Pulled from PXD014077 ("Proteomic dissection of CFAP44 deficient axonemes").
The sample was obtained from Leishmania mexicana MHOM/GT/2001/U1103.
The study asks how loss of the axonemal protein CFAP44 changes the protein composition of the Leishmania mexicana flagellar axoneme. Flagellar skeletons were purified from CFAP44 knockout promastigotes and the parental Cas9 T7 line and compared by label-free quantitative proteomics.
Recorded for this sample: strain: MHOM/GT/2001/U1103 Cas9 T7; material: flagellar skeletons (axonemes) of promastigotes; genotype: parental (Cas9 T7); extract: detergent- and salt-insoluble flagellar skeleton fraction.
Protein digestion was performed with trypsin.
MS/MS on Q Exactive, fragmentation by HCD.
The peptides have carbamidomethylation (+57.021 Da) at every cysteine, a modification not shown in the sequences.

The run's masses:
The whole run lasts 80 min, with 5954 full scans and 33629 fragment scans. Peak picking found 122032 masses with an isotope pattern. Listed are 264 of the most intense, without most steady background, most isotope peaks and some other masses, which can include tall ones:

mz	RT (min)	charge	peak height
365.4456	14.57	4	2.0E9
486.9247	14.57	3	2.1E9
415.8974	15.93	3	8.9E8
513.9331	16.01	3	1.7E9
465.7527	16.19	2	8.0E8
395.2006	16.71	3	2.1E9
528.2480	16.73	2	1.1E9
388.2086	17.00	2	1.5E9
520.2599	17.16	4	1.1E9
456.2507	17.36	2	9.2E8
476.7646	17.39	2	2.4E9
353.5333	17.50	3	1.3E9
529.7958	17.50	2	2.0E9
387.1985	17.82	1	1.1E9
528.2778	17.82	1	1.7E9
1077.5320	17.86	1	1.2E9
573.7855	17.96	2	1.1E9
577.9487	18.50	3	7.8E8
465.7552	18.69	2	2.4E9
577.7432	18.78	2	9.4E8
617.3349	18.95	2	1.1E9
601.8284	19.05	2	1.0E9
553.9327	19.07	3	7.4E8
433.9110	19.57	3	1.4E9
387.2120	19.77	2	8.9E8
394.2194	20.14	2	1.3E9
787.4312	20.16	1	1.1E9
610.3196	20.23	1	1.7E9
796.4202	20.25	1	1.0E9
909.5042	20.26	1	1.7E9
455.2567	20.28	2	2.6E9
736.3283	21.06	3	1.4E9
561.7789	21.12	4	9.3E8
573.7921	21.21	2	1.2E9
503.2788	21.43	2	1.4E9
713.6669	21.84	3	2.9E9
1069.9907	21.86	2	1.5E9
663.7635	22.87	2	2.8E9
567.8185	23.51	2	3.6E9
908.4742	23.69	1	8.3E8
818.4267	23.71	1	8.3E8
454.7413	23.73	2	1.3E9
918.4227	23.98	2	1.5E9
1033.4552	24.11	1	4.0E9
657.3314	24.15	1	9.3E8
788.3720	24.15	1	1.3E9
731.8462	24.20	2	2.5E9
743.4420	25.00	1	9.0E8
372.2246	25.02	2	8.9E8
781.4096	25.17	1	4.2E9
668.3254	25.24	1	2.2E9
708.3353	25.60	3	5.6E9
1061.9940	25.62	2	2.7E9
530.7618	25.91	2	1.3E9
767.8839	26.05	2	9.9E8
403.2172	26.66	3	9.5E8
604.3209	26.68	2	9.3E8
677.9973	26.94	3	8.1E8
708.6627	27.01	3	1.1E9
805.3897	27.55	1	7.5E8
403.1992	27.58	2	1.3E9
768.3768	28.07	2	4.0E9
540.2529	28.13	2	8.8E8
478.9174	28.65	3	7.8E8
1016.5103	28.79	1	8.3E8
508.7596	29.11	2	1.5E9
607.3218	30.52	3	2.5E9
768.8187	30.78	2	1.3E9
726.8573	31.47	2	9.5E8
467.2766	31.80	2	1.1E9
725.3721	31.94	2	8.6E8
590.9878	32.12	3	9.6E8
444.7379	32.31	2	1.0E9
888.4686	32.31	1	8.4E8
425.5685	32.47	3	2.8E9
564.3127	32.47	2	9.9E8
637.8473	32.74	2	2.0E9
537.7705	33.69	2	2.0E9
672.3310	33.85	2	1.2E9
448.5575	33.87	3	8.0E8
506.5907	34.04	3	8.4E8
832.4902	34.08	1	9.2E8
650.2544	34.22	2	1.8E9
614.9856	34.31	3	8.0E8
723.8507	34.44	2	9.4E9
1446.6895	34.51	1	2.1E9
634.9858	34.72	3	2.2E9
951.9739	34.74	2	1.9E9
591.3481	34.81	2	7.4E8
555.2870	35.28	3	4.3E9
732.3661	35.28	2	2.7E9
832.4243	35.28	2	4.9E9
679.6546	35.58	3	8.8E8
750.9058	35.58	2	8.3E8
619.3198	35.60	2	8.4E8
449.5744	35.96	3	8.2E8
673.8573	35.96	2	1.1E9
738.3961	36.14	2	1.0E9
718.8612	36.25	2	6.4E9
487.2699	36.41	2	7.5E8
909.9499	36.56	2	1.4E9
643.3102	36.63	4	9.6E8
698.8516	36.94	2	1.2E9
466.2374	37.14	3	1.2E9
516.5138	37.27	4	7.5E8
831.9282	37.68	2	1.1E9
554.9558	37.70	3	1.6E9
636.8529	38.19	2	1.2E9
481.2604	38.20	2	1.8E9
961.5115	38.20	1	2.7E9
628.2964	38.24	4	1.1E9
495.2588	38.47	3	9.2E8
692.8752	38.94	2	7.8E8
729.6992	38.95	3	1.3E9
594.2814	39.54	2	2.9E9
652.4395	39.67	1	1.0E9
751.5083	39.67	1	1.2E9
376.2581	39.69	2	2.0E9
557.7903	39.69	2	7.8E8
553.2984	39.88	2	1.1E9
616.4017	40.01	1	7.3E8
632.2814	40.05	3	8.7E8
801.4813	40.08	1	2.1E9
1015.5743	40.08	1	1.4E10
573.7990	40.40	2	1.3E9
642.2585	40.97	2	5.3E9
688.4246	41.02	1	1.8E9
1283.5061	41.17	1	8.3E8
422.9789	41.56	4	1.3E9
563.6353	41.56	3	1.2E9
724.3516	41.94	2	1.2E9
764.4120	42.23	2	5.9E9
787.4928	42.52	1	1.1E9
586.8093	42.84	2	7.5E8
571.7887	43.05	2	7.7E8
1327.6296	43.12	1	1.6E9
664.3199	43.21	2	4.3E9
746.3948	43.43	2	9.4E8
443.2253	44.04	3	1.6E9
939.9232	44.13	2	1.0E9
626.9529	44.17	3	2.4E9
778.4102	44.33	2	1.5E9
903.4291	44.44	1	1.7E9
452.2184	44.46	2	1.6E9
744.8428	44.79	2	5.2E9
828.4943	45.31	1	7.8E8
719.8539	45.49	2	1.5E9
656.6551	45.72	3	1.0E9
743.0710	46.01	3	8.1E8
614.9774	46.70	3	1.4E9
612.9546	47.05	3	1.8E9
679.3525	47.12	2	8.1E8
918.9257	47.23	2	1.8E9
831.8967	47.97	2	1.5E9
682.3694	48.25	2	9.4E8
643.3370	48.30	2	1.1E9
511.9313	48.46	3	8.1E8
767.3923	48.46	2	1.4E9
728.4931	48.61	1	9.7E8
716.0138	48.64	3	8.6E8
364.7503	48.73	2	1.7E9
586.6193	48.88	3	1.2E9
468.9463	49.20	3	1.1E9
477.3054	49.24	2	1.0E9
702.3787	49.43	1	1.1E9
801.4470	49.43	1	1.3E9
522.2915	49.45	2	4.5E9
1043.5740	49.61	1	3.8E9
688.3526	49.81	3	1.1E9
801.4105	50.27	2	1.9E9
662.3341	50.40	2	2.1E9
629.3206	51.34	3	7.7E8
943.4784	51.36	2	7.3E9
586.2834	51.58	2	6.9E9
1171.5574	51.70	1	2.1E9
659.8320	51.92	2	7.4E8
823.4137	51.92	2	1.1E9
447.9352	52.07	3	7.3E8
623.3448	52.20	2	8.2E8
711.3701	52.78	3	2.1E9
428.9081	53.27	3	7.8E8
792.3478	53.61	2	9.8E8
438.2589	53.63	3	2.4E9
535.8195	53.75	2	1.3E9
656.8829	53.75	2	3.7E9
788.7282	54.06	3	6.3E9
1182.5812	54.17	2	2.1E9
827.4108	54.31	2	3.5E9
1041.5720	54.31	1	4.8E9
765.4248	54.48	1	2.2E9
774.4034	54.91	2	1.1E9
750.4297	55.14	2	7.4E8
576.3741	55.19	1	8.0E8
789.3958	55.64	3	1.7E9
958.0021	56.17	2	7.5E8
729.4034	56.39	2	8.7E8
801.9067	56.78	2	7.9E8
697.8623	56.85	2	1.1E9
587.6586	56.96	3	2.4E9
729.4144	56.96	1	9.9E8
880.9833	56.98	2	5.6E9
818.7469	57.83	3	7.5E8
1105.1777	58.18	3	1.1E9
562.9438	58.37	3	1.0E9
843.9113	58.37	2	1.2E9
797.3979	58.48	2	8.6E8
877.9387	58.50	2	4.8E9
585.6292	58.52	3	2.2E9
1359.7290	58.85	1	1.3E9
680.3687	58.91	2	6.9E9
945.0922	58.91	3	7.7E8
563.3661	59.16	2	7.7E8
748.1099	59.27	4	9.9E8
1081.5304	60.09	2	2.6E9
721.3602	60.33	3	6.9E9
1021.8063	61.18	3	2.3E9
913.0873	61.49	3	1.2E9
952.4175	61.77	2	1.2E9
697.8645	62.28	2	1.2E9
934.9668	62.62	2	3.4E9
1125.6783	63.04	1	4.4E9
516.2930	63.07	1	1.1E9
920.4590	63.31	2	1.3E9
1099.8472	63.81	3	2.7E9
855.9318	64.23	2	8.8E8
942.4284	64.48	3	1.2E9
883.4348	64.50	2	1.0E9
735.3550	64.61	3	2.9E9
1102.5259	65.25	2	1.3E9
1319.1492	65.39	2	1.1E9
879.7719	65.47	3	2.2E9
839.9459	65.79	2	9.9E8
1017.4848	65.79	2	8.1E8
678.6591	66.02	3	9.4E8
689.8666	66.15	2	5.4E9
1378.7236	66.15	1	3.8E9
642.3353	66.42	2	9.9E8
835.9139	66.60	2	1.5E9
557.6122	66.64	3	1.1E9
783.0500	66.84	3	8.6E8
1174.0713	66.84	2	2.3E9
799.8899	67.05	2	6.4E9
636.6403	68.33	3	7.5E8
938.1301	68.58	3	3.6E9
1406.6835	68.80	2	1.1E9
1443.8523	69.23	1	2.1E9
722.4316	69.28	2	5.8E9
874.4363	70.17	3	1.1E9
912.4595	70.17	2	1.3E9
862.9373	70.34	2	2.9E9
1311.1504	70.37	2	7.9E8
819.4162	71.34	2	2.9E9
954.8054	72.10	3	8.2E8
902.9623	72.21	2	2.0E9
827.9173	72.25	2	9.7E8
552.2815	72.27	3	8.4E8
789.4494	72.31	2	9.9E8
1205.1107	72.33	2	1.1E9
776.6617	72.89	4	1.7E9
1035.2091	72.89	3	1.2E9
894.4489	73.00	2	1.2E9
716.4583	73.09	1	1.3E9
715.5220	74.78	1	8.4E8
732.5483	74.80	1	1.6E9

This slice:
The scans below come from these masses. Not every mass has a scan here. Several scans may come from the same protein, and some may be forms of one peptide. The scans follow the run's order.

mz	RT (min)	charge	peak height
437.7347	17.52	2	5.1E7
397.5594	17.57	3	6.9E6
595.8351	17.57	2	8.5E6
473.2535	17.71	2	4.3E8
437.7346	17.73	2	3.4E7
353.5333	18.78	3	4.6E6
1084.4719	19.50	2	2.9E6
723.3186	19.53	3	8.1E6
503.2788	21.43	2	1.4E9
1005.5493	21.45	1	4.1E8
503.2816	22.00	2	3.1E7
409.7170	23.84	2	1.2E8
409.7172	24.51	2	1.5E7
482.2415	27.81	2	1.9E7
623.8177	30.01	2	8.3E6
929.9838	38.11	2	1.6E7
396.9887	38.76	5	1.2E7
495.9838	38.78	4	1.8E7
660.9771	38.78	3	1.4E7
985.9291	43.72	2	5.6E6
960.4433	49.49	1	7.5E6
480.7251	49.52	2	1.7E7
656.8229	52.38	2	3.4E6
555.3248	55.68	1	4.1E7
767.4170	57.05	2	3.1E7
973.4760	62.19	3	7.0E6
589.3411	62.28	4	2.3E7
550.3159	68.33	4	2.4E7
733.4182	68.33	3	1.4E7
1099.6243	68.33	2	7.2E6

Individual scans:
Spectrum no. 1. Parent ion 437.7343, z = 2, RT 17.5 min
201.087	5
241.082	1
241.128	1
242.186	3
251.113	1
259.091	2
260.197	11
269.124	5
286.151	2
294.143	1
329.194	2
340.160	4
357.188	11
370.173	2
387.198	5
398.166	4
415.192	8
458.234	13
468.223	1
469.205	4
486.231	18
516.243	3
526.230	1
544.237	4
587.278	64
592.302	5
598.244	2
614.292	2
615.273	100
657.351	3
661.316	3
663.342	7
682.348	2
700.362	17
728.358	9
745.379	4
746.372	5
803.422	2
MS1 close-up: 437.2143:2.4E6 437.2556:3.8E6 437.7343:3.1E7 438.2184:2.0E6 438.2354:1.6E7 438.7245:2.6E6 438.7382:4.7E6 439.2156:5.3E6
Peptide candidates: {"AEREELK": "tentative", "AEREEIK": "tentative"}
Leucine and isoleucine cannot be told apart here.
Matched peaks, taking the likeliest candidate: 260.197 [y2+] | 803.422 [y6+] | 201.087 [b2+] | 357.188 [b3+] | 486.231 [b4+] | 615.273 [b5+] | 728.358 [b6+] | 242.186 [y2-H2O+] | 657.351 [y5-NH3+] | 340.160 [b3-NH3+] | 468.223 [b4-H2O+] | 469.205 [b4-NH3+] | 598.244 [b5-NH3+] | 329.194 [a3+] | 458.234 [a4+] | 587.278 [a5+] | 700.362 [a6+] | 241.082 [int EE-H2O] | 259.091 [int EE] | 286.151 [int ER] | 415.192 [int ERE] | 544.237 [int EREE]

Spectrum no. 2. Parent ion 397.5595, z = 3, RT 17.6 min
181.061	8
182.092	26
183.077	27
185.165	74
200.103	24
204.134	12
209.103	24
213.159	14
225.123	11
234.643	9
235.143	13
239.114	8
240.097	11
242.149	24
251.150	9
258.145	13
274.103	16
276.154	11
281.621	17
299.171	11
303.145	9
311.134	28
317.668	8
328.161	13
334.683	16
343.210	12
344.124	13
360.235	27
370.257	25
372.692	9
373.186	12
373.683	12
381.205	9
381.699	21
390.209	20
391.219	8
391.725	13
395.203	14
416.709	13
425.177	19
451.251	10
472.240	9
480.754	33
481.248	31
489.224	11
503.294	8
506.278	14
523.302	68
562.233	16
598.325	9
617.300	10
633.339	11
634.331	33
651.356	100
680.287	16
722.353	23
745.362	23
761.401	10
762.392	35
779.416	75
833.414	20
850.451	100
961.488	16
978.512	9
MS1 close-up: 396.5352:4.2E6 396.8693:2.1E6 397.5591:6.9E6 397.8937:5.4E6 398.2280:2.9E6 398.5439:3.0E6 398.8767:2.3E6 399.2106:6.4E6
Peptide candidates: {"VLQAQQYRGK": "firm"}
Matched peaks: 204.134 [y2+] | 360.235 [y3+] | 523.302 [y4+] | 651.356 [y5+] | 779.416 [y6+] | 390.209 [y6++] | 850.451 [y7+] | 978.512 [y8+] | 213.159 [b2+] | 343.210 [y3-NH3+] | 634.331 [y5-NH3+] | 317.668 [y5-NH3++] | 762.392 [y6-NH3+] | 381.699 [y6-NH3++] | 961.488 [y8-NH3+] | 481.248 [y8-NH3++] | 185.165 [a2+] | 200.103 [int QA] | 242.149 [int LQ] | 328.161 [int QAQ]

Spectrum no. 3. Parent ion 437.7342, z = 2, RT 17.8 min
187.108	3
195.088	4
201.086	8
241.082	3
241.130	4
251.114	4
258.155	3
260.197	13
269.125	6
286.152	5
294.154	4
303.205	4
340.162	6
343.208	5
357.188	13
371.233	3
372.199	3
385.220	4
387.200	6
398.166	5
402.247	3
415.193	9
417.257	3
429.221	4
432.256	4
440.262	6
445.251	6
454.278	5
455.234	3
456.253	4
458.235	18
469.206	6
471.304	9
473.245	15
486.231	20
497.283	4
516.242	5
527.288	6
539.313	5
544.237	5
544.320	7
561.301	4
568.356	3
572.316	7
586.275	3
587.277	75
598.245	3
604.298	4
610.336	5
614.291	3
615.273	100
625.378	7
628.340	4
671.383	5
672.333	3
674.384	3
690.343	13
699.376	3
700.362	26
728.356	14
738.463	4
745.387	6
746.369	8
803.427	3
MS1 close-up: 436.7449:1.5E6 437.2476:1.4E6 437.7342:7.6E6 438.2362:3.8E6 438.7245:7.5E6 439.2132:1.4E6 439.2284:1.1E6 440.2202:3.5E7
Peptide candidates: {"AEREELK": "tentative", "AEREEIK": "tentative"}
Leucine and isoleucine cannot be told apart here.
Matched peaks, taking the likeliest candidate: 260.197 [y2+] | 674.384 [y5+] | 803.427 [y6+] | 201.086 [b2+] | 357.188 [b3+] | 486.231 [b4+] | 615.273 [b5+] | 728.356 [b6+] | 371.233 [y3-H2O+] | 340.162 [b3-NH3+] | 469.206 [b4-NH3+] | 598.245 [b5-NH3+] | 458.235 [a4+] | 587.277 [a5+] | 700.362 [a6+] | 429.221 [precursor-NH3++] | 415.193 [int ERE] | 544.237 [int EREE]

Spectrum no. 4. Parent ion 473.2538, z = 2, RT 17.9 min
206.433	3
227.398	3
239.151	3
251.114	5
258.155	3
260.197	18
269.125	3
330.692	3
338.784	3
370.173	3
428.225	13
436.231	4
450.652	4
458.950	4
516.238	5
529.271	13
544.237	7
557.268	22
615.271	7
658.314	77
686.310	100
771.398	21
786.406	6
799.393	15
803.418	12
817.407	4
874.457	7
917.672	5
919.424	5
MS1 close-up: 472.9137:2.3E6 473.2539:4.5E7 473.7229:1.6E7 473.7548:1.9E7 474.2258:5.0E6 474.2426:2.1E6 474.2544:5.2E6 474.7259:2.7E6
Peptide candidates: {"AAEREELK": "tentative", "AAEREEIK": "tentative"}
Leucine and isoleucine cannot be told apart here.
Matched peaks, taking the likeliest candidate: 260.197 [y2+] | 803.418 [y6+] | 874.457 [y7+] | 428.225 [b4+] | 557.268 [b5+] | 686.310 [b6+] | 799.393 [b7+] | 786.406 [y6-NH3+] | 529.271 [a5+] | 658.314 [a6+] | 771.398 [a7+] | 544.237 [int EREE]

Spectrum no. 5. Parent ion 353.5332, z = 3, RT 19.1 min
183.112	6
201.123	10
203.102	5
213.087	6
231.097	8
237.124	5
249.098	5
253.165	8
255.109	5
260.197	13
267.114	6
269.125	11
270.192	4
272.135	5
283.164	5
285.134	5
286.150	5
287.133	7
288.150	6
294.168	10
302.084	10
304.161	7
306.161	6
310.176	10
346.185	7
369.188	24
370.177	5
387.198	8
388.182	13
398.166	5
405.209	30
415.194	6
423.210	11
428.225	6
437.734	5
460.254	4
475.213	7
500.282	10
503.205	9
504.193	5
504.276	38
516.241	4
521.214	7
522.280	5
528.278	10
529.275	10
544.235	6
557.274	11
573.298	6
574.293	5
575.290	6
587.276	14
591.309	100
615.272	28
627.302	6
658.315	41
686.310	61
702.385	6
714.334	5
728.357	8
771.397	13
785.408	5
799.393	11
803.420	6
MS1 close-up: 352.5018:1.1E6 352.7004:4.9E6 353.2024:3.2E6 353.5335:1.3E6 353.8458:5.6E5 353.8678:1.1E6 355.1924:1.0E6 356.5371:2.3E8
Peptide candidates: {"IAAEREELK": "tentative", "IAAEREEIK": "tentative"}
Leucine and isoleucine cannot be told apart here.
Matched peaks, taking the likeliest candidate: 260.197 [y2+] | 803.420 [y6+] | 437.734 [y7++] | 799.393 [b7+] | 785.408 [y6-H2O+] | 771.397 [a7+]

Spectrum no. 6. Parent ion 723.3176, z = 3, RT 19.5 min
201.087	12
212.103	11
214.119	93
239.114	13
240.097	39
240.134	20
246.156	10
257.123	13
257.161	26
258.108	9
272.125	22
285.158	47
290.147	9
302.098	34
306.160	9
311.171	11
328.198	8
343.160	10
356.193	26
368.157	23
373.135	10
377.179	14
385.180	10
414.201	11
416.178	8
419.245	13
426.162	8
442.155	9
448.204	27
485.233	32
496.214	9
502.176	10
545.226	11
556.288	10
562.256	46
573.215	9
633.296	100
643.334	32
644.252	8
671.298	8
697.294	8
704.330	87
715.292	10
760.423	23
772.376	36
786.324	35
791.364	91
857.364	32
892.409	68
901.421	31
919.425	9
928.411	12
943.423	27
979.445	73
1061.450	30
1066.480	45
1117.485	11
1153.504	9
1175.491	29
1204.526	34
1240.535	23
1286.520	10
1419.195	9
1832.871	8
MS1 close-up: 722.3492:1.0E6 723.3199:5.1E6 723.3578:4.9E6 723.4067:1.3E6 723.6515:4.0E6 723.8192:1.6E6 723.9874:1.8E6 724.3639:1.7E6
Peptide candidates: {"AAAAAEADDAASSSSTSAANASDR": "firm"}
Matched peaks: 290.147 [y2+] | 377.179 [y3+] | 562.256 [y5+] | 633.296 [y6+] | 704.330 [y7+] | 791.364 [y8+] | 892.409 [y9+] | 979.445 [y10+] | 1066.480 [y11+] | 1153.504 [y12+] | 1240.535 [y13+] | 214.119 [b3+] | 285.158 [b4+] | 356.193 [b5+] | 485.233 [b6+] | 671.298 [b8+] | 786.324 [b9+] | 857.364 [b10+] | 928.411 [b11+] | 545.226 [y5-NH3+] | 257.161 [a4+] | 328.198 [a5+] | 201.087 [int AE] | 257.123 [int AAN] | 258.108 [int DAA] | 272.125 [int AAE] | 302.098 [int ADD] | 343.160 [int AAAE] | 373.135 [int ADDA]

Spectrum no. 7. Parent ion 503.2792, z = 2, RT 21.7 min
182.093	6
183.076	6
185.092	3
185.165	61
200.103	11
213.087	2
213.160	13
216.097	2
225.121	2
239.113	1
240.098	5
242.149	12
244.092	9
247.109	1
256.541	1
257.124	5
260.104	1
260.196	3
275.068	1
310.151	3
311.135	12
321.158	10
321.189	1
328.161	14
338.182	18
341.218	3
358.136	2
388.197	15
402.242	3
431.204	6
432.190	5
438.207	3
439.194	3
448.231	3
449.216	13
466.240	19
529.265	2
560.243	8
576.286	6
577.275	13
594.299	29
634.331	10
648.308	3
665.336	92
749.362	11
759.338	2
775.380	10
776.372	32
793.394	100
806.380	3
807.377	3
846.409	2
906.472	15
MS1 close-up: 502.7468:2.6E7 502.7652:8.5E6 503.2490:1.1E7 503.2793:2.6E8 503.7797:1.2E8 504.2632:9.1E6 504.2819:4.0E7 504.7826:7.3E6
Compared with scan 2, this peptide measures about 185.11 Da lighter. The peaks in common include that scan's b2+. Moved by the same mass: scan 2's y4+ to 338.182 (y2+ here), y5+ to 466.240 (y3+ here), y6+ to 594.299 (y4+ here), y7+ to 665.336 (y5+ here), y8+ to 793.394 (y6+ here).
Peptide candidates: {"VLQAQQYR": "firm"}
Matched peaks: 338.182 [y2+] | 466.240 [y3+] | 594.299 [y4+] | 665.336 [y5+] | 793.394 [y6+] | 906.472 [y7+] | 213.160 [b2+] | 341.218 [b3+] | 321.158 [y2-NH3+] | 448.231 [y3-H2O+] | 449.216 [y3-NH3+] | 576.286 [y4-H2O+] | 577.275 [y4-NH3+] | 648.308 [y5-NH3+] | 776.372 [y6-NH3+] | 185.165 [a2+] | 200.103 [int QA] | 242.149 [int LQ] | 257.124 [int QQ] | 328.161 [int QAQ]

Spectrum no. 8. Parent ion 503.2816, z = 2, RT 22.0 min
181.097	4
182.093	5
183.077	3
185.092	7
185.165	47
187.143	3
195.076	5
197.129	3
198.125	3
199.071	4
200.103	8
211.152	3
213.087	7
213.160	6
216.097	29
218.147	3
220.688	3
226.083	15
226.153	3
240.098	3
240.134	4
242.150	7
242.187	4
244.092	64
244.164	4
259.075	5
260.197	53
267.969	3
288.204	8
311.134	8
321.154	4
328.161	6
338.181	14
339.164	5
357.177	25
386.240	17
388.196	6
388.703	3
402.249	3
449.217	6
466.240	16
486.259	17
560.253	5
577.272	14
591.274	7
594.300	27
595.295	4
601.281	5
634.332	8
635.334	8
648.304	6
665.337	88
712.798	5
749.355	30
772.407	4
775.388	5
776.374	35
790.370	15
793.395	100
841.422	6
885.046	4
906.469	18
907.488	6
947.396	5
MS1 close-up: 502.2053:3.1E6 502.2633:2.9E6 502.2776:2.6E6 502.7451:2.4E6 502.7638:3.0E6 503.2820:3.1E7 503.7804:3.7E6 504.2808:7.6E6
Same precursor as scan 7 and at about the same time. The peaks in common include that scan's b2+, y2+, y3+, y4+, y5+ and y6+.
Peptide candidates: {"VLQAQQYR": "good"}
Matched peaks: 338.181 [y2+] | 466.240 [y3+] | 594.300 [y4+] | 665.337 [y5+] | 793.395 [y6+] | 213.160 [b2+] | 321.154 [y2-NH3+] | 449.217 [y3-NH3+] | 577.272 [y4-NH3+] | 648.304 [y5-NH3+] | 776.374 [y6-NH3+] | 185.165 [a2+] | 200.103 [int QA] | 242.150 [int LQ] | 328.161 [int QAQ]

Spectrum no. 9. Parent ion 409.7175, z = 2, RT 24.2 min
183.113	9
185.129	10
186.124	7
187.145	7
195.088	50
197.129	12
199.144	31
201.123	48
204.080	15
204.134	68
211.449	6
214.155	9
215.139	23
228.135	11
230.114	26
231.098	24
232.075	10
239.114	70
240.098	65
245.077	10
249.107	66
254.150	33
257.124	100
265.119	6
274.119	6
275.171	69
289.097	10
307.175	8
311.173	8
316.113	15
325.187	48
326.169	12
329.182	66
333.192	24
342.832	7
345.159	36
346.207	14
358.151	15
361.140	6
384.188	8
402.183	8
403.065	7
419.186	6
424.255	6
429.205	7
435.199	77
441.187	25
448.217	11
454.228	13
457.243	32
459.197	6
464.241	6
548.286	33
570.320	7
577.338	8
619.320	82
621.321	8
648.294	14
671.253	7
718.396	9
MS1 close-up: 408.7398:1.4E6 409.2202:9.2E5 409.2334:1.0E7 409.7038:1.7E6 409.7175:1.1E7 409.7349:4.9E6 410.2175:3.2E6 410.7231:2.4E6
Peptide candidates: {"TVQQITE": "fair", "TVQQLTE": "speculative"}
Leucine and isoleucine cannot be told apart here.
Matched peaks, taking the likeliest candidate: 249.107 [y2+] | 201.123 [b2+] | 329.182 [b3+] | 457.243 [b4+] | 570.320 [b5+] | 231.098 [y2-H2O+] | 183.113 [b2-H2O+] | 311.173 [b3-H2O+]
Likely co-fragmented peptide: VVALCAGK, charge 2, m/z 409.23; its peaks: 199.144 [b2+] | 204.134 [y2+] | 275.171 [y3+] | 435.199 [y4+] | 548.286 [y5+] | 619.320 [y6+] | 718.396 [y7+]

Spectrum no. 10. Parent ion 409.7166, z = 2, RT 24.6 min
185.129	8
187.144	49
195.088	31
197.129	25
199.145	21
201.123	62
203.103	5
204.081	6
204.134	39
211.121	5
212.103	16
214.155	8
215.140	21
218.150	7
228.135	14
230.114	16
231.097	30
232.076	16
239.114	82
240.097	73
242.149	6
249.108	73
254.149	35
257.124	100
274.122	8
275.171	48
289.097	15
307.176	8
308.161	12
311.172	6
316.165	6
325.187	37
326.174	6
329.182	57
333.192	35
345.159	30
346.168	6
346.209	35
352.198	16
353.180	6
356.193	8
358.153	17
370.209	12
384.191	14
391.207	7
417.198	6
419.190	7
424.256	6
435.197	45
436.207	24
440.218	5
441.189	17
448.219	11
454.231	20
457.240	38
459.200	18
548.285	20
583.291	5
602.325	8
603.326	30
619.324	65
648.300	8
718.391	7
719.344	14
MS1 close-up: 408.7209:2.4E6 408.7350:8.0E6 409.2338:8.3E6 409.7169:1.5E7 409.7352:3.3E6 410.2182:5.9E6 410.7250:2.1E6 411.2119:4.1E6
Peptide candidates: {"TVQQITE": "fair", "TVQQLTE": "speculative"}
Leucine and isoleucine cannot be told apart here.
Matched peaks, taking the likeliest candidate: 249.108 [y2+] | 201.123 [b2+] | 329.182 [b3+] | 457.240 [b4+] | 231.097 [y2-H2O+] | 311.172 [b3-H2O+] | 440.218 [b4-NH3+]
Likely co-fragmented peptide: VVALCAGK, charge 2, m/z 409.23; its peaks: 199.145 [b2+] | 204.134 [y2+] | 275.171 [y3+] | 548.285 [y5+] | 619.324 [y6+] | 718.391 [y7+]

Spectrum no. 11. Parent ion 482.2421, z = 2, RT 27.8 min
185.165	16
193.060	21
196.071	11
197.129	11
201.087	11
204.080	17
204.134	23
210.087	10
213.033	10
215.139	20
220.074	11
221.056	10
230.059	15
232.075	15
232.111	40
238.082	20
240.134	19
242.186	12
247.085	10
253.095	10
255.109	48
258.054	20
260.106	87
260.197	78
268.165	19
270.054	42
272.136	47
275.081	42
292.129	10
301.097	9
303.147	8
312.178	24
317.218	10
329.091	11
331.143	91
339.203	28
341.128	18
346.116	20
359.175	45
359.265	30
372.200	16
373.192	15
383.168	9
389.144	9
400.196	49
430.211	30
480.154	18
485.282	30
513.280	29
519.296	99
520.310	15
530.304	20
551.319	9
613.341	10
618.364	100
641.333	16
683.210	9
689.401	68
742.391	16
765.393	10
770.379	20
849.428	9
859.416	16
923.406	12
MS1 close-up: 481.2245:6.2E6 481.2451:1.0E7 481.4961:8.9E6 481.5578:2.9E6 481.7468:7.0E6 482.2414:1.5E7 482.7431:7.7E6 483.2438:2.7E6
Peptide candidates: no reliable match

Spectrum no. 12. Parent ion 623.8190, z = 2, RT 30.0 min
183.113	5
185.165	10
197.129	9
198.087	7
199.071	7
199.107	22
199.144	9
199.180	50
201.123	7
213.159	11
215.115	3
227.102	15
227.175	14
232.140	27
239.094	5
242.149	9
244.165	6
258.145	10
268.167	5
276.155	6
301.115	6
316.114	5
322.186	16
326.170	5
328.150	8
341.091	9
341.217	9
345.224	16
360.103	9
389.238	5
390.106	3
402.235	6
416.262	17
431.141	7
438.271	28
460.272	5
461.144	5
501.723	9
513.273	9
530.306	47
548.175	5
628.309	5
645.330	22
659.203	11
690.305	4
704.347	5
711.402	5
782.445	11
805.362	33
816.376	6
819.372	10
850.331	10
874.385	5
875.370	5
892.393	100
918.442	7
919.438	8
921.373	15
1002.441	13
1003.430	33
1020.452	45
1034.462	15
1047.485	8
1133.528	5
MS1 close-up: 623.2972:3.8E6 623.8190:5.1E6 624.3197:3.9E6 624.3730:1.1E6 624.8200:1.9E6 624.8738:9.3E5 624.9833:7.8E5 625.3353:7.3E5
Peptide candidates: {"LLQSCDNALGR": "good"}
Matched peaks: 232.140 [y2+] | 345.224 [y3+] | 416.262 [y4+] | 530.306 [y5+] | 645.330 [y6+] | 805.362 [y7+] | 892.393 [y8+] | 1020.452 [y9+] | 1133.528 [y10+] | 227.175 [b2+] | 215.115 [y2-NH3+] | 513.273 [y5-NH3+] | 628.309 [y6-NH3+] | 874.385 [y8-H2O+] | 875.370 [y8-NH3+] | 1002.441 [y9-H2O+] | 1003.430 [y9-NH3+] | 501.723 [y9-H2O++] | 199.180 [a2+] | 242.149 [int LQ] | 301.115 [int DNA] | 390.106 [int CDN] | 461.144 [int CDNA]

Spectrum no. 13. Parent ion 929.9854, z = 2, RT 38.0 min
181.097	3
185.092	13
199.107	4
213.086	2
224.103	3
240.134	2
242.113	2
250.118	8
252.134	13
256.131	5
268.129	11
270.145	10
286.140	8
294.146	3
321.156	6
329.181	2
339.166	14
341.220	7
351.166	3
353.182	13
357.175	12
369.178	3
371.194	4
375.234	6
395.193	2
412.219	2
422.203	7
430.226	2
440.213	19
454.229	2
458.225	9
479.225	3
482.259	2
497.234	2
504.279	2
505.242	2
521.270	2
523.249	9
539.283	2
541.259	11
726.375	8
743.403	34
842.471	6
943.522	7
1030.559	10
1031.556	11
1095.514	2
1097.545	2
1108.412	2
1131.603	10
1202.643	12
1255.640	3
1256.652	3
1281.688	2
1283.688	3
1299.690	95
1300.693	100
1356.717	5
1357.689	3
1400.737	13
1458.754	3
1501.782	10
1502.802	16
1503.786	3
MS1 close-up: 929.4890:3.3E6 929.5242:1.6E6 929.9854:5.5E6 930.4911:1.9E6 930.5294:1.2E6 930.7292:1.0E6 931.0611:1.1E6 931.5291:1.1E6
Peptide candidates: {"SPTATTPATSTVPAAELSR isolated at M+1": "firm"}
Matched peaks: 375.234 [y3+] | 504.279 [y4+] | 743.403 [y7+] | 842.471 [y8+] | 943.522 [y9+] | 1030.559 [y10+] | 1131.603 [y11+] | 1202.643 [y12+] | 1299.690 [y13+] | 1400.737 [y14+] | 1501.782 [y15+] | 185.092 [b2+] | 286.140 [b3+] | 357.175 [b4+] | 458.225 [b5+] | 726.375 [y7-NH3+] | 1281.688 [y13-H2O+] | 268.129 [b3-H2O+] | 339.166 [b4-H2O+] | 440.213 [b5-H2O+] | 541.259 [b6-H2O+] | 1097.545 [b12-H2O+] | 329.181 [a4+] | 181.097 [int PT-H2O] | 199.107 [int PT] | 240.134 [int PAA] | 252.134 [int PTA-H2O] | 270.145 [int PTA] | 369.178 [int PAAE] | 371.194 [int PTAT] | 482.259 [int PAAEL] | 1031.556 [y10+ M+1] | 1300.693 [y13+ M+1]

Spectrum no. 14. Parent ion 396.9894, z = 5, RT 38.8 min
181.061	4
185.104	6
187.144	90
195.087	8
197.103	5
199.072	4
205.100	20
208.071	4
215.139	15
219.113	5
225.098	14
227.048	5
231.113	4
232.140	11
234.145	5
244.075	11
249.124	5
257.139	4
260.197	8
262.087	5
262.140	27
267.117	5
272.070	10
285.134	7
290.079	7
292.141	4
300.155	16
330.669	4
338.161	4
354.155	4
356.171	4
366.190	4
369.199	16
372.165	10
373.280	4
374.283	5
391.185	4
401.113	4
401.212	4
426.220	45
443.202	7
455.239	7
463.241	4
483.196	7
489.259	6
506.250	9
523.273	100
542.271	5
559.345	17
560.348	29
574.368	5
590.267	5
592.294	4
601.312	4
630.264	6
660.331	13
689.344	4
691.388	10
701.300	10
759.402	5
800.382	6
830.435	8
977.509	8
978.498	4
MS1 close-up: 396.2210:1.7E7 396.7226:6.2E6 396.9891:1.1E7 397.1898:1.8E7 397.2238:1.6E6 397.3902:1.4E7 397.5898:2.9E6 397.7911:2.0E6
Peptide candidates: {"TIECEFSHFAVHPGHGR": "firm"}
Matched peaks: 232.140 [y2+] | 369.199 [y3+] | 185.104 [y3++] | 426.220 [y4+] | 523.273 [y5+] | 262.140 [y5++] | 660.331 [y6+] | 330.669 [y6++] | 759.402 [y7+] | 830.435 [y8+] | 977.509 [y9+] | 489.259 [y9++] | 215.139 [b2+] | 205.100 [y4-NH3++] | 506.250 [y5-NH3+] | 592.294 [y11-H2O++] | 187.144 [a2+] | 195.087 [int GH] | 197.103 [int SH-CO] | 219.113 [int FA] | 225.098 [int SH] | 257.139 [int HF-CO] | 262.087 [int EC-CO] | 272.070 [int EC-H2O] | 285.134 [int HF] | 290.079 [int EC] | 292.141 [int HPG] | 354.155 [int FSH-H2O] | 356.171 [int HFA] | 372.165 [int FSH] | 443.202 [int SHFA] | 455.239 [int HFAV]

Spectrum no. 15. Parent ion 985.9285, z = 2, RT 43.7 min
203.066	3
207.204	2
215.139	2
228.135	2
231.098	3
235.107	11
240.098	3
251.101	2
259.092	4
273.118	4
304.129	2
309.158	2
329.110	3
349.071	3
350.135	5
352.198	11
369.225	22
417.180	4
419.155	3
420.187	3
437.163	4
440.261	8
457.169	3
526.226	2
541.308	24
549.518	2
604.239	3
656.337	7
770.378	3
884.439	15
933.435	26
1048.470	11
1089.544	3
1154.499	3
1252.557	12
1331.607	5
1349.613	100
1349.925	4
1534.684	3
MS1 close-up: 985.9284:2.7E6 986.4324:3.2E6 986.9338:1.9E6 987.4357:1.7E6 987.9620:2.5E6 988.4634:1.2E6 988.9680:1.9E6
Peptide candidates: {"SDFSGQPGFDYNDTAPPR": "firm"}
Matched peaks: 369.225 [y3+] | 440.261 [y4+] | 541.308 [y5+] | 656.337 [y6+] | 770.378 [y7+] | 933.435 [y8+] | 1048.470 [y9+] | 1252.557 [y11+] | 1349.613 [y12+] | 1534.684 [y14+] | 203.066 [b2+] | 350.135 [b3+] | 437.163 [b4+] | 352.198 [y3-NH3+] | 1331.607 [y12-H2O+] | 419.155 [b4-H2O+] | 604.239 [b6-H2O+] | 235.107 [int FS] | 273.118 [int SGQ] | 417.180 [int PGFD] | 420.187 [int FSGQ]

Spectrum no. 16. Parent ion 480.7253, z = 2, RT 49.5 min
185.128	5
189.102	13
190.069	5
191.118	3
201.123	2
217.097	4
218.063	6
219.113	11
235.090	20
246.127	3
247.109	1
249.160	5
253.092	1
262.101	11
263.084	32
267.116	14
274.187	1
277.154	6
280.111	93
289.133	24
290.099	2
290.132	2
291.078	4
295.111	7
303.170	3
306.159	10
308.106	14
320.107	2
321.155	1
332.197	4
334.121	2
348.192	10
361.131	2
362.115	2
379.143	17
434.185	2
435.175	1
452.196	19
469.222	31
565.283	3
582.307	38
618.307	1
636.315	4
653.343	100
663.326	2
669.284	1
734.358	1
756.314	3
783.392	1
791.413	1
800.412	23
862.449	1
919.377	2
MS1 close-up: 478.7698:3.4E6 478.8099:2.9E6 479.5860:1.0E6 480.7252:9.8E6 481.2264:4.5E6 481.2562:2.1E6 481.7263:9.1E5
Peptide candidates: {"CFALYMR": "firm"}
Matched peaks: 306.159 [y2+] | 469.222 [y3+] | 582.307 [y4+] | 653.343 [y5+] | 800.412 [y6+] | 308.106 [b2+] | 379.143 [b3+] | 289.133 [y2-NH3+] | 452.196 [y3-NH3+] | 565.283 [y4-NH3+] | 636.315 [y5-NH3+] | 783.392 [y6-NH3+] | 290.099 [b2-H2O+] | 361.131 [b3-H2O+] | 280.111 [a2+] | 185.128 [int AL] | 191.118 [int FA-CO] | 219.113 [int FA] | 249.160 [int LY-CO] | 267.116 [int YM-CO] | 277.154 [int LY] | 295.111 [int YM] | 332.197 [int FAL] | 348.192 [int ALY]

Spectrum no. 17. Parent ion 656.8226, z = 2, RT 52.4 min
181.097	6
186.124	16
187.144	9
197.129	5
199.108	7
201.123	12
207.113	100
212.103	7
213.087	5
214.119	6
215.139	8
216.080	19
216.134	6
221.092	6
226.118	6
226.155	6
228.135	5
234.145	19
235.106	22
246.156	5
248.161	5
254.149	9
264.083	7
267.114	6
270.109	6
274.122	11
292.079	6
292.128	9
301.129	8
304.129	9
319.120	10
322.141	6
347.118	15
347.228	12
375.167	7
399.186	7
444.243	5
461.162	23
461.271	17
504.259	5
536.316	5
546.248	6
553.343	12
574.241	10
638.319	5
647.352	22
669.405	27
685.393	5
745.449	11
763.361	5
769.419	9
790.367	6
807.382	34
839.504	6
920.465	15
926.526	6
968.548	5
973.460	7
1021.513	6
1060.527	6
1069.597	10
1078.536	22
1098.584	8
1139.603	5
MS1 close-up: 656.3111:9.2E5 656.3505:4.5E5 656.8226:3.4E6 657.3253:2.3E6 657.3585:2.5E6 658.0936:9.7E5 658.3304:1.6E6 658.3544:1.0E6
Peptide candidates: {"AYGTLCWNLSK": "firm"}
Matched peaks: 234.145 [y2+] | 347.228 [y3+] | 461.271 [y4+] | 647.352 [y5+] | 807.382 [y6+] | 920.465 [y7+] | 1021.513 [y8+] | 1078.536 [y9+] | 235.106 [b2+] | 292.128 [b3+] | 216.134 [y2-H2O+] | 444.243 [y4-NH3+] | 1060.527 [y9-H2O+] | 274.122 [b3-H2O+] | 375.167 [b4-H2O+] | 207.113 [a2+] | 187.144 [int TL-CO] | 197.129 [int TL-H2O] | 201.123 [int LS] | 215.139 [int TL] | 221.092 [int YG] | 228.135 [int NL] | 301.129 [int WN] | 304.129 [int YGT-H2O] | 319.120 [int CW-CO] | 322.141 [int YGT] | 347.118 [int CW] | 461.162 [int CWN] | 574.241 [int LCWN]

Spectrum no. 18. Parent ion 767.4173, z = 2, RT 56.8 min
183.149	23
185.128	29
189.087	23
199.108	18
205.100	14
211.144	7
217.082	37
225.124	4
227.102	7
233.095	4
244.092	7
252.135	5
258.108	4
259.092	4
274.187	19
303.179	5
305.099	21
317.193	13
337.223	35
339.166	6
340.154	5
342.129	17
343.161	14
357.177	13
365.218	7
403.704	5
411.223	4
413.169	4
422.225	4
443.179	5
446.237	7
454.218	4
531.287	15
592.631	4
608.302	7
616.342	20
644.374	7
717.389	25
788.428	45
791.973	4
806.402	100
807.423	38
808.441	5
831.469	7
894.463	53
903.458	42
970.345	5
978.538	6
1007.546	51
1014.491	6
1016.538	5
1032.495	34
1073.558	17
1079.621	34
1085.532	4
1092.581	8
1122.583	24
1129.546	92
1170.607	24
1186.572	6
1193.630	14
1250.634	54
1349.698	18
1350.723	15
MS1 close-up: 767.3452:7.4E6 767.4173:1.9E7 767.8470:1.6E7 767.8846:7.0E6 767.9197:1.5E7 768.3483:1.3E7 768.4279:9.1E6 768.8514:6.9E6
Peptide candidates: {"AIVGADLSYIQEVR": "firm"}
Matched peaks: 274.187 [y2+] | 531.287 [y4+] | 644.374 [y5+] | 807.423 [y6+] | 894.463 [y7+] | 1007.546 [y8+] | 1122.583 [y9+] | 1193.630 [y10+] | 1250.634 [y11+] | 1349.698 [y12+] | 185.128 [b2+] | 244.092 [int GAD] | 339.166 [int QEV-H2O] | 343.161 [int VGAD] | 357.177 [int QEV]
Likely co-fragmented peptide: SEFPGPIPTWSSTK, charge 2, m/z 767.38; its peaks: 217.082 [b2+] | 422.225 [y4+] | 608.302 [y5+] | 806.402 [y7+] | 1016.538 [y9+] | 1073.558 [y10+] | 1170.607 [y11+]

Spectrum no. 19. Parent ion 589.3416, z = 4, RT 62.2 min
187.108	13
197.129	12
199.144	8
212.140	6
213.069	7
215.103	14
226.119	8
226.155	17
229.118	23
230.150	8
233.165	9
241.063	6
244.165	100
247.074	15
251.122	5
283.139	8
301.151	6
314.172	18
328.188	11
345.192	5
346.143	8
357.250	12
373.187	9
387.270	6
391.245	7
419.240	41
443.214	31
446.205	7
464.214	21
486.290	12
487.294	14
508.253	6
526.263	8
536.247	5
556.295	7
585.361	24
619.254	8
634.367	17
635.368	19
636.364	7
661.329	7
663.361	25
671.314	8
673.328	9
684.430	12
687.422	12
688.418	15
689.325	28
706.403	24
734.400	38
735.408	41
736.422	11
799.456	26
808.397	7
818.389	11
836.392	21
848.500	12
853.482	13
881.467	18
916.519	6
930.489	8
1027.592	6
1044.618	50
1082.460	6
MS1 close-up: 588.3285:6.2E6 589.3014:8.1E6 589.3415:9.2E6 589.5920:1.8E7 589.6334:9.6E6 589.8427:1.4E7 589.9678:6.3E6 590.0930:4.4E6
Peptide candidates: {"RYVPFAFLSTKPVLTFSRPK": "firm"}
Matched peaks: 244.165 [y2+] | 487.294 [y4+] | 634.367 [y5+] | 735.408 [y6+] | 848.500 [y7+] | 1044.618 [y9+] | 419.240 [b3+] | 663.361 [b5+] | 734.400 [b6+] | 881.467 [b7+] | 226.155 [y2-H2O+] | 1027.592 [y9-NH3+] | 391.245 [a3+] | 635.368 [a5+] | 706.403 [a6+]

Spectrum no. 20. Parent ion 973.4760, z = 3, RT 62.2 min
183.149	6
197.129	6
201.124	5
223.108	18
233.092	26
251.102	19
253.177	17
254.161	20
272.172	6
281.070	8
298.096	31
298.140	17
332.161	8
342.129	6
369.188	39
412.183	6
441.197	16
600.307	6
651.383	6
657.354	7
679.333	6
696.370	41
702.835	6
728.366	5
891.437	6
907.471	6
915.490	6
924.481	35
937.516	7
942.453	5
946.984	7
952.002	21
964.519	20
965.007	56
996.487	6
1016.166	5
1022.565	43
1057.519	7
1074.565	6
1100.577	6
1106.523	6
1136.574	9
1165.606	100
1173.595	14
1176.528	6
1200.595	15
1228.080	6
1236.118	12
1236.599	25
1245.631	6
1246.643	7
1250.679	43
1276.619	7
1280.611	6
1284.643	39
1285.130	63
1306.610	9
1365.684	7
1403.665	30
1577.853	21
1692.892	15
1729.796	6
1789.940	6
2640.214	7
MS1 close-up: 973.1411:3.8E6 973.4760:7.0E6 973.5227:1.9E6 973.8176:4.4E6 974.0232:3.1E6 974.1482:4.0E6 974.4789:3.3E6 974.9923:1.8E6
Peptide candidates: {"YSVPAENTYQSLRQDPMNTASYLLR isolated at M+1": "fair", "YSVPAEN[+0.9840]TYQSLRQDPMNTASYLLR": "speculative"}
The extra dalton could be deamidation or an isotope peak.
Matched peaks, taking the likeliest candidate: 651.383 [y5+] | 937.516 [y8+] | 1165.606 [y10+] | 1280.611 [y11+] | 946.984 [y16++] | 1200.595 [y20++] | 1236.118 [y21++] | 1284.643 [y22++] | 251.102 [b2+] | 233.092 [b2-H2O+] | 332.161 [b3-H2O+] | 1306.610 [b23-H2O++] | 223.108 [a2+] | 298.140 [int PAE] | 412.183 [int PAEN]

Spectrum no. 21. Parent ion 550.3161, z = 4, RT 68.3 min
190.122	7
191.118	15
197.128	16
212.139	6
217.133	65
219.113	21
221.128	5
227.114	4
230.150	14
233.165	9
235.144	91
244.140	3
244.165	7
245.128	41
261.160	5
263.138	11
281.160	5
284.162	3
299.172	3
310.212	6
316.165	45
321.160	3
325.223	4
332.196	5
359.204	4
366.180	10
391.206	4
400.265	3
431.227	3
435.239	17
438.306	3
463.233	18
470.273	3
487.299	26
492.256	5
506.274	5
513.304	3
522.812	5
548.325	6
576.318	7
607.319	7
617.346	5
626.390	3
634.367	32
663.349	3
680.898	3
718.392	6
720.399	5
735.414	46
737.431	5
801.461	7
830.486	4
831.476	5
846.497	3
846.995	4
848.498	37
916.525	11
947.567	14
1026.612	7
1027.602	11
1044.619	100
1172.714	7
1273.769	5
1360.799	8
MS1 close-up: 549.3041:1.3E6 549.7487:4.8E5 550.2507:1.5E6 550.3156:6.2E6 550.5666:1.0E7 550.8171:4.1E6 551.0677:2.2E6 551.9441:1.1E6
Relative to scan 19, the neutral mass is about 156.10 Da lighter. The peaks in common include that scan's y2+, y4+, y5+, y6+, y7+ and y9+. Shifted by that mass: scan 19's b3+ to 263.138 (b2+ here).
Peptide candidates: {"YVPFAFLSTKPVLTFSRPK": "firm"}
Matched peaks: 244.165 [y2+] | 400.265 [y3+] | 487.299 [y4+] | 634.367 [y5+] | 735.414 [y6+] | 848.498 [y7+] | 947.567 [y8+] | 1044.619 [y9+] | 522.812 [y9++] | 1172.714 [y10+] | 1273.769 [y11+] | 1360.799 [y12+] | 680.898 [y12++] | 846.497 [y15++] | 263.138 [b2+] | 470.273 [y4-NH3+] | 617.346 [y5-NH3+] | 718.392 [y6-NH3+] | 359.204 [y6-H2O++] | 830.486 [y7-H2O+] | 831.476 [y7-NH3+] | 1026.612 [y9-H2O+] | 1027.602 [y9-NH3+] | 245.128 [b2-H2O+] | 235.144 [a2+] | 332.196 [a3+] | 191.118 [int FA-CO] | 197.128 [int VP] | 212.139 [int TK-H2O] | 219.113 [int FA] | 230.150 [int TK] | 233.165 [int FL-CO] | 244.140 [int SR] | 261.160 [int FL] | 310.212 [int PVL] | 316.165 [int PFA] | 325.223 [int KPV] | 366.180 [int FAF] | 391.206 [int FSR] | 438.306 [int KPVL] | 463.233 [int PFAF] | 492.256 [int TFSR] | 576.318 [int PFAFL] | 663.349 [int PFAFLS] | 846.995 [y15++ M+1]

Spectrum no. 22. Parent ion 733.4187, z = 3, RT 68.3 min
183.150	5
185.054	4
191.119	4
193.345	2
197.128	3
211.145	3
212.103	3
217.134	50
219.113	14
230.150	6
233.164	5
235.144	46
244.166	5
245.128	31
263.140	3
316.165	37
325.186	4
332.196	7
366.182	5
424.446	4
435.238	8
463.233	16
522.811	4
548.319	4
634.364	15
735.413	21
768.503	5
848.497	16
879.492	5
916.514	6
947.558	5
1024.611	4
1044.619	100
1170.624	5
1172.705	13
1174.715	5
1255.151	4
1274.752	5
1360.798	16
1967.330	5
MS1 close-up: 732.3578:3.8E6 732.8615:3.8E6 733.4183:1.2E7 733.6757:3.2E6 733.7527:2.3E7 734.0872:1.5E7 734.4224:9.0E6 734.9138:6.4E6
Same neutral mass as scan 21, in a different charge state and at about the same time. Recurring here: scan 21's y5+, y6+, y7+, y8+, y9+, y9++, y10+ and y12+.
Peptide candidates: {"YVPFAFLSTKPVLTFSRPK": "firm"}
Matched peaks: 244.166 [y2+] | 634.364 [y5+] | 735.413 [y6+] | 848.497 [y7+] | 947.558 [y8+] | 1044.619 [y9+] | 522.811 [y9++] | 1172.705 [y10+] | 1360.798 [y12+] | 263.140 [b2+] | 245.128 [b2-H2O+] | 235.144 [a2+] | 332.196 [a3+] | 191.119 [int FA-CO] | 197.128 [int VP] | 219.113 [int FA] | 230.150 [int TK] | 316.165 [int PFA] | 366.182 [int FAF] | 463.233 [int PFAF]

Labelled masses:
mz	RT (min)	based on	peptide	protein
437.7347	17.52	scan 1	AEREELK (I or L uncertain)	Paraflagellar rod protein 2C (E9AQV6)
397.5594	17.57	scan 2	VLQAQQYRGK	Paraflagellar rod protein 2C (E9AQV6)
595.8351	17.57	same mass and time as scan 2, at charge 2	VLQAQQYRGK	Paraflagellar rod protein 2C (E9AQV6)
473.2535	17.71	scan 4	AAEREELK (I or L uncertain)	Paraflagellar rod protein 2C (E9AQV6)
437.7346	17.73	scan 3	AEREELK (I or L uncertain)	Paraflagellar rod protein 2C (E9AQV6)
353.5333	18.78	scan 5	IAAEREELK (I or L uncertain)	Paraflagellar rod protein 2C (E9AQV6)
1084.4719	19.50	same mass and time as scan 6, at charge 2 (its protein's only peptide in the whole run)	AAAAAEADDAASSSSTSAANASDR	Uncharacterized protein (E9ALW2) (rests on one peptide)
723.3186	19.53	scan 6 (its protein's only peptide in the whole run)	AAAAAEADDAASSSSTSAANASDR	Uncharacterized protein (E9ALW2) (rests on one peptide)
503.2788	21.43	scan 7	VLQAQQYR	Paraflagellar rod protein 2C (E9AQV6)
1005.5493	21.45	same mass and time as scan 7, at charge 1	VLQAQQYR	Paraflagellar rod protein 2C (E9AQV6)
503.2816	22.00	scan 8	VLQAQQYR	Paraflagellar rod protein 2C (E9AQV6)
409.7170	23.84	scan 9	TVQQITE (I or L uncertain)	Paraflagellar rod protein 2C (E9AQV6)
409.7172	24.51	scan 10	TVQQITE (I or L uncertain)	Paraflagellar rod protein 2C (E9AQV6)
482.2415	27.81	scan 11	unassigned	-
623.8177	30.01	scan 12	LLQSCDNALGR	Dynamin N-terminal domain-containing protein (E9AVN1)
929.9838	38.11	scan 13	SPTATTPATSTVPAAELSR isolated at M+1	Dynamin N-terminal domain-containing protein (E9AVN1)
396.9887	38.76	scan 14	TIECEFSHFAVHPGHGR	Putative ribosomal protein L24 (E9ASM7)
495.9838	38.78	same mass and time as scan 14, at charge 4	TIECEFSHFAVHPGHGR	Putative ribosomal protein L24 (E9ASM7)
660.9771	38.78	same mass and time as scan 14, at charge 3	TIECEFSHFAVHPGHGR	Putative ribosomal protein L24 (E9ASM7)
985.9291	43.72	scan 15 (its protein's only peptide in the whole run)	SDFSGQPGFDYNDTAPPR	Dihydrolipoamide acetyltransferaselike protein (E9AV22) (rests on one peptide)
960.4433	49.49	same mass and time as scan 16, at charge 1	CFALYMR	Putative ribosomal protein L24 (E9ASM7)
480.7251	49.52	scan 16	CFALYMR	Putative ribosomal protein L24 (E9ASM7)
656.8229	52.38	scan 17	AYGTLCWNLSK	Dynamin N-terminal domain-containing protein (E9AVN1)
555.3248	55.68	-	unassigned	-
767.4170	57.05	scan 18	AIVGADLSYIQEVR	Putative ribosomal protein L24 (E9ASM7)
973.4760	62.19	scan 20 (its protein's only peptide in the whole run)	YSVPAENTYQSLRQDPMNTASYLLR isolated at M+1 (uncertain)	Uncharacterized protein (E9ALW2) (rests on one peptide)
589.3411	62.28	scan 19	RYVPFAFLSTKPVLTFSRPK	Putative ribosomal protein L24 (E9ASM7)
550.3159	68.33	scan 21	YVPFAFLSTKPVLTFSRPK	Putative ribosomal protein L24 (E9ASM7)
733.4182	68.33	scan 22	YVPFAFLSTKPVLTFSRPK	Putative ribosomal protein L24 (E9ASM7)
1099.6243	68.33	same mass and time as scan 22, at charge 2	YVPFAFLSTKPVLTFSRPK	Putative ribosomal protein L24 (E9ASM7)

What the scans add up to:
- Scans 1, 2, 3, 4, 5, 7, 8, 9 and 10: 6 peptides of Paraflagellar rod protein 2C (LMXM_16_1430, E9AQV6). These scans cover residues 640-648 and 652-668 of its 668 residues.
- Scans 6 and 20: 2 peptides of Uncharacterized protein (LMXM_08_29_1110, E9ALW2). These scans cover residues 138-161 and 499-523 of its 625 residues.
- Scans 12, 13 and 17: 3 peptides of Dynamin N-terminal domain-containing protein (LMXM_22_0480, E9AVN1). These scans cover residues 187-197, 224-242 and 349-359 of its 444 residues.
- Scans 14, 16, 18, 19, 21 and 22: 5 peptides of Putative ribosomal protein L24 (LMXM_36_1070, E9ASM7). These scans cover residues 3-46 and 85-98 of its 124 residues.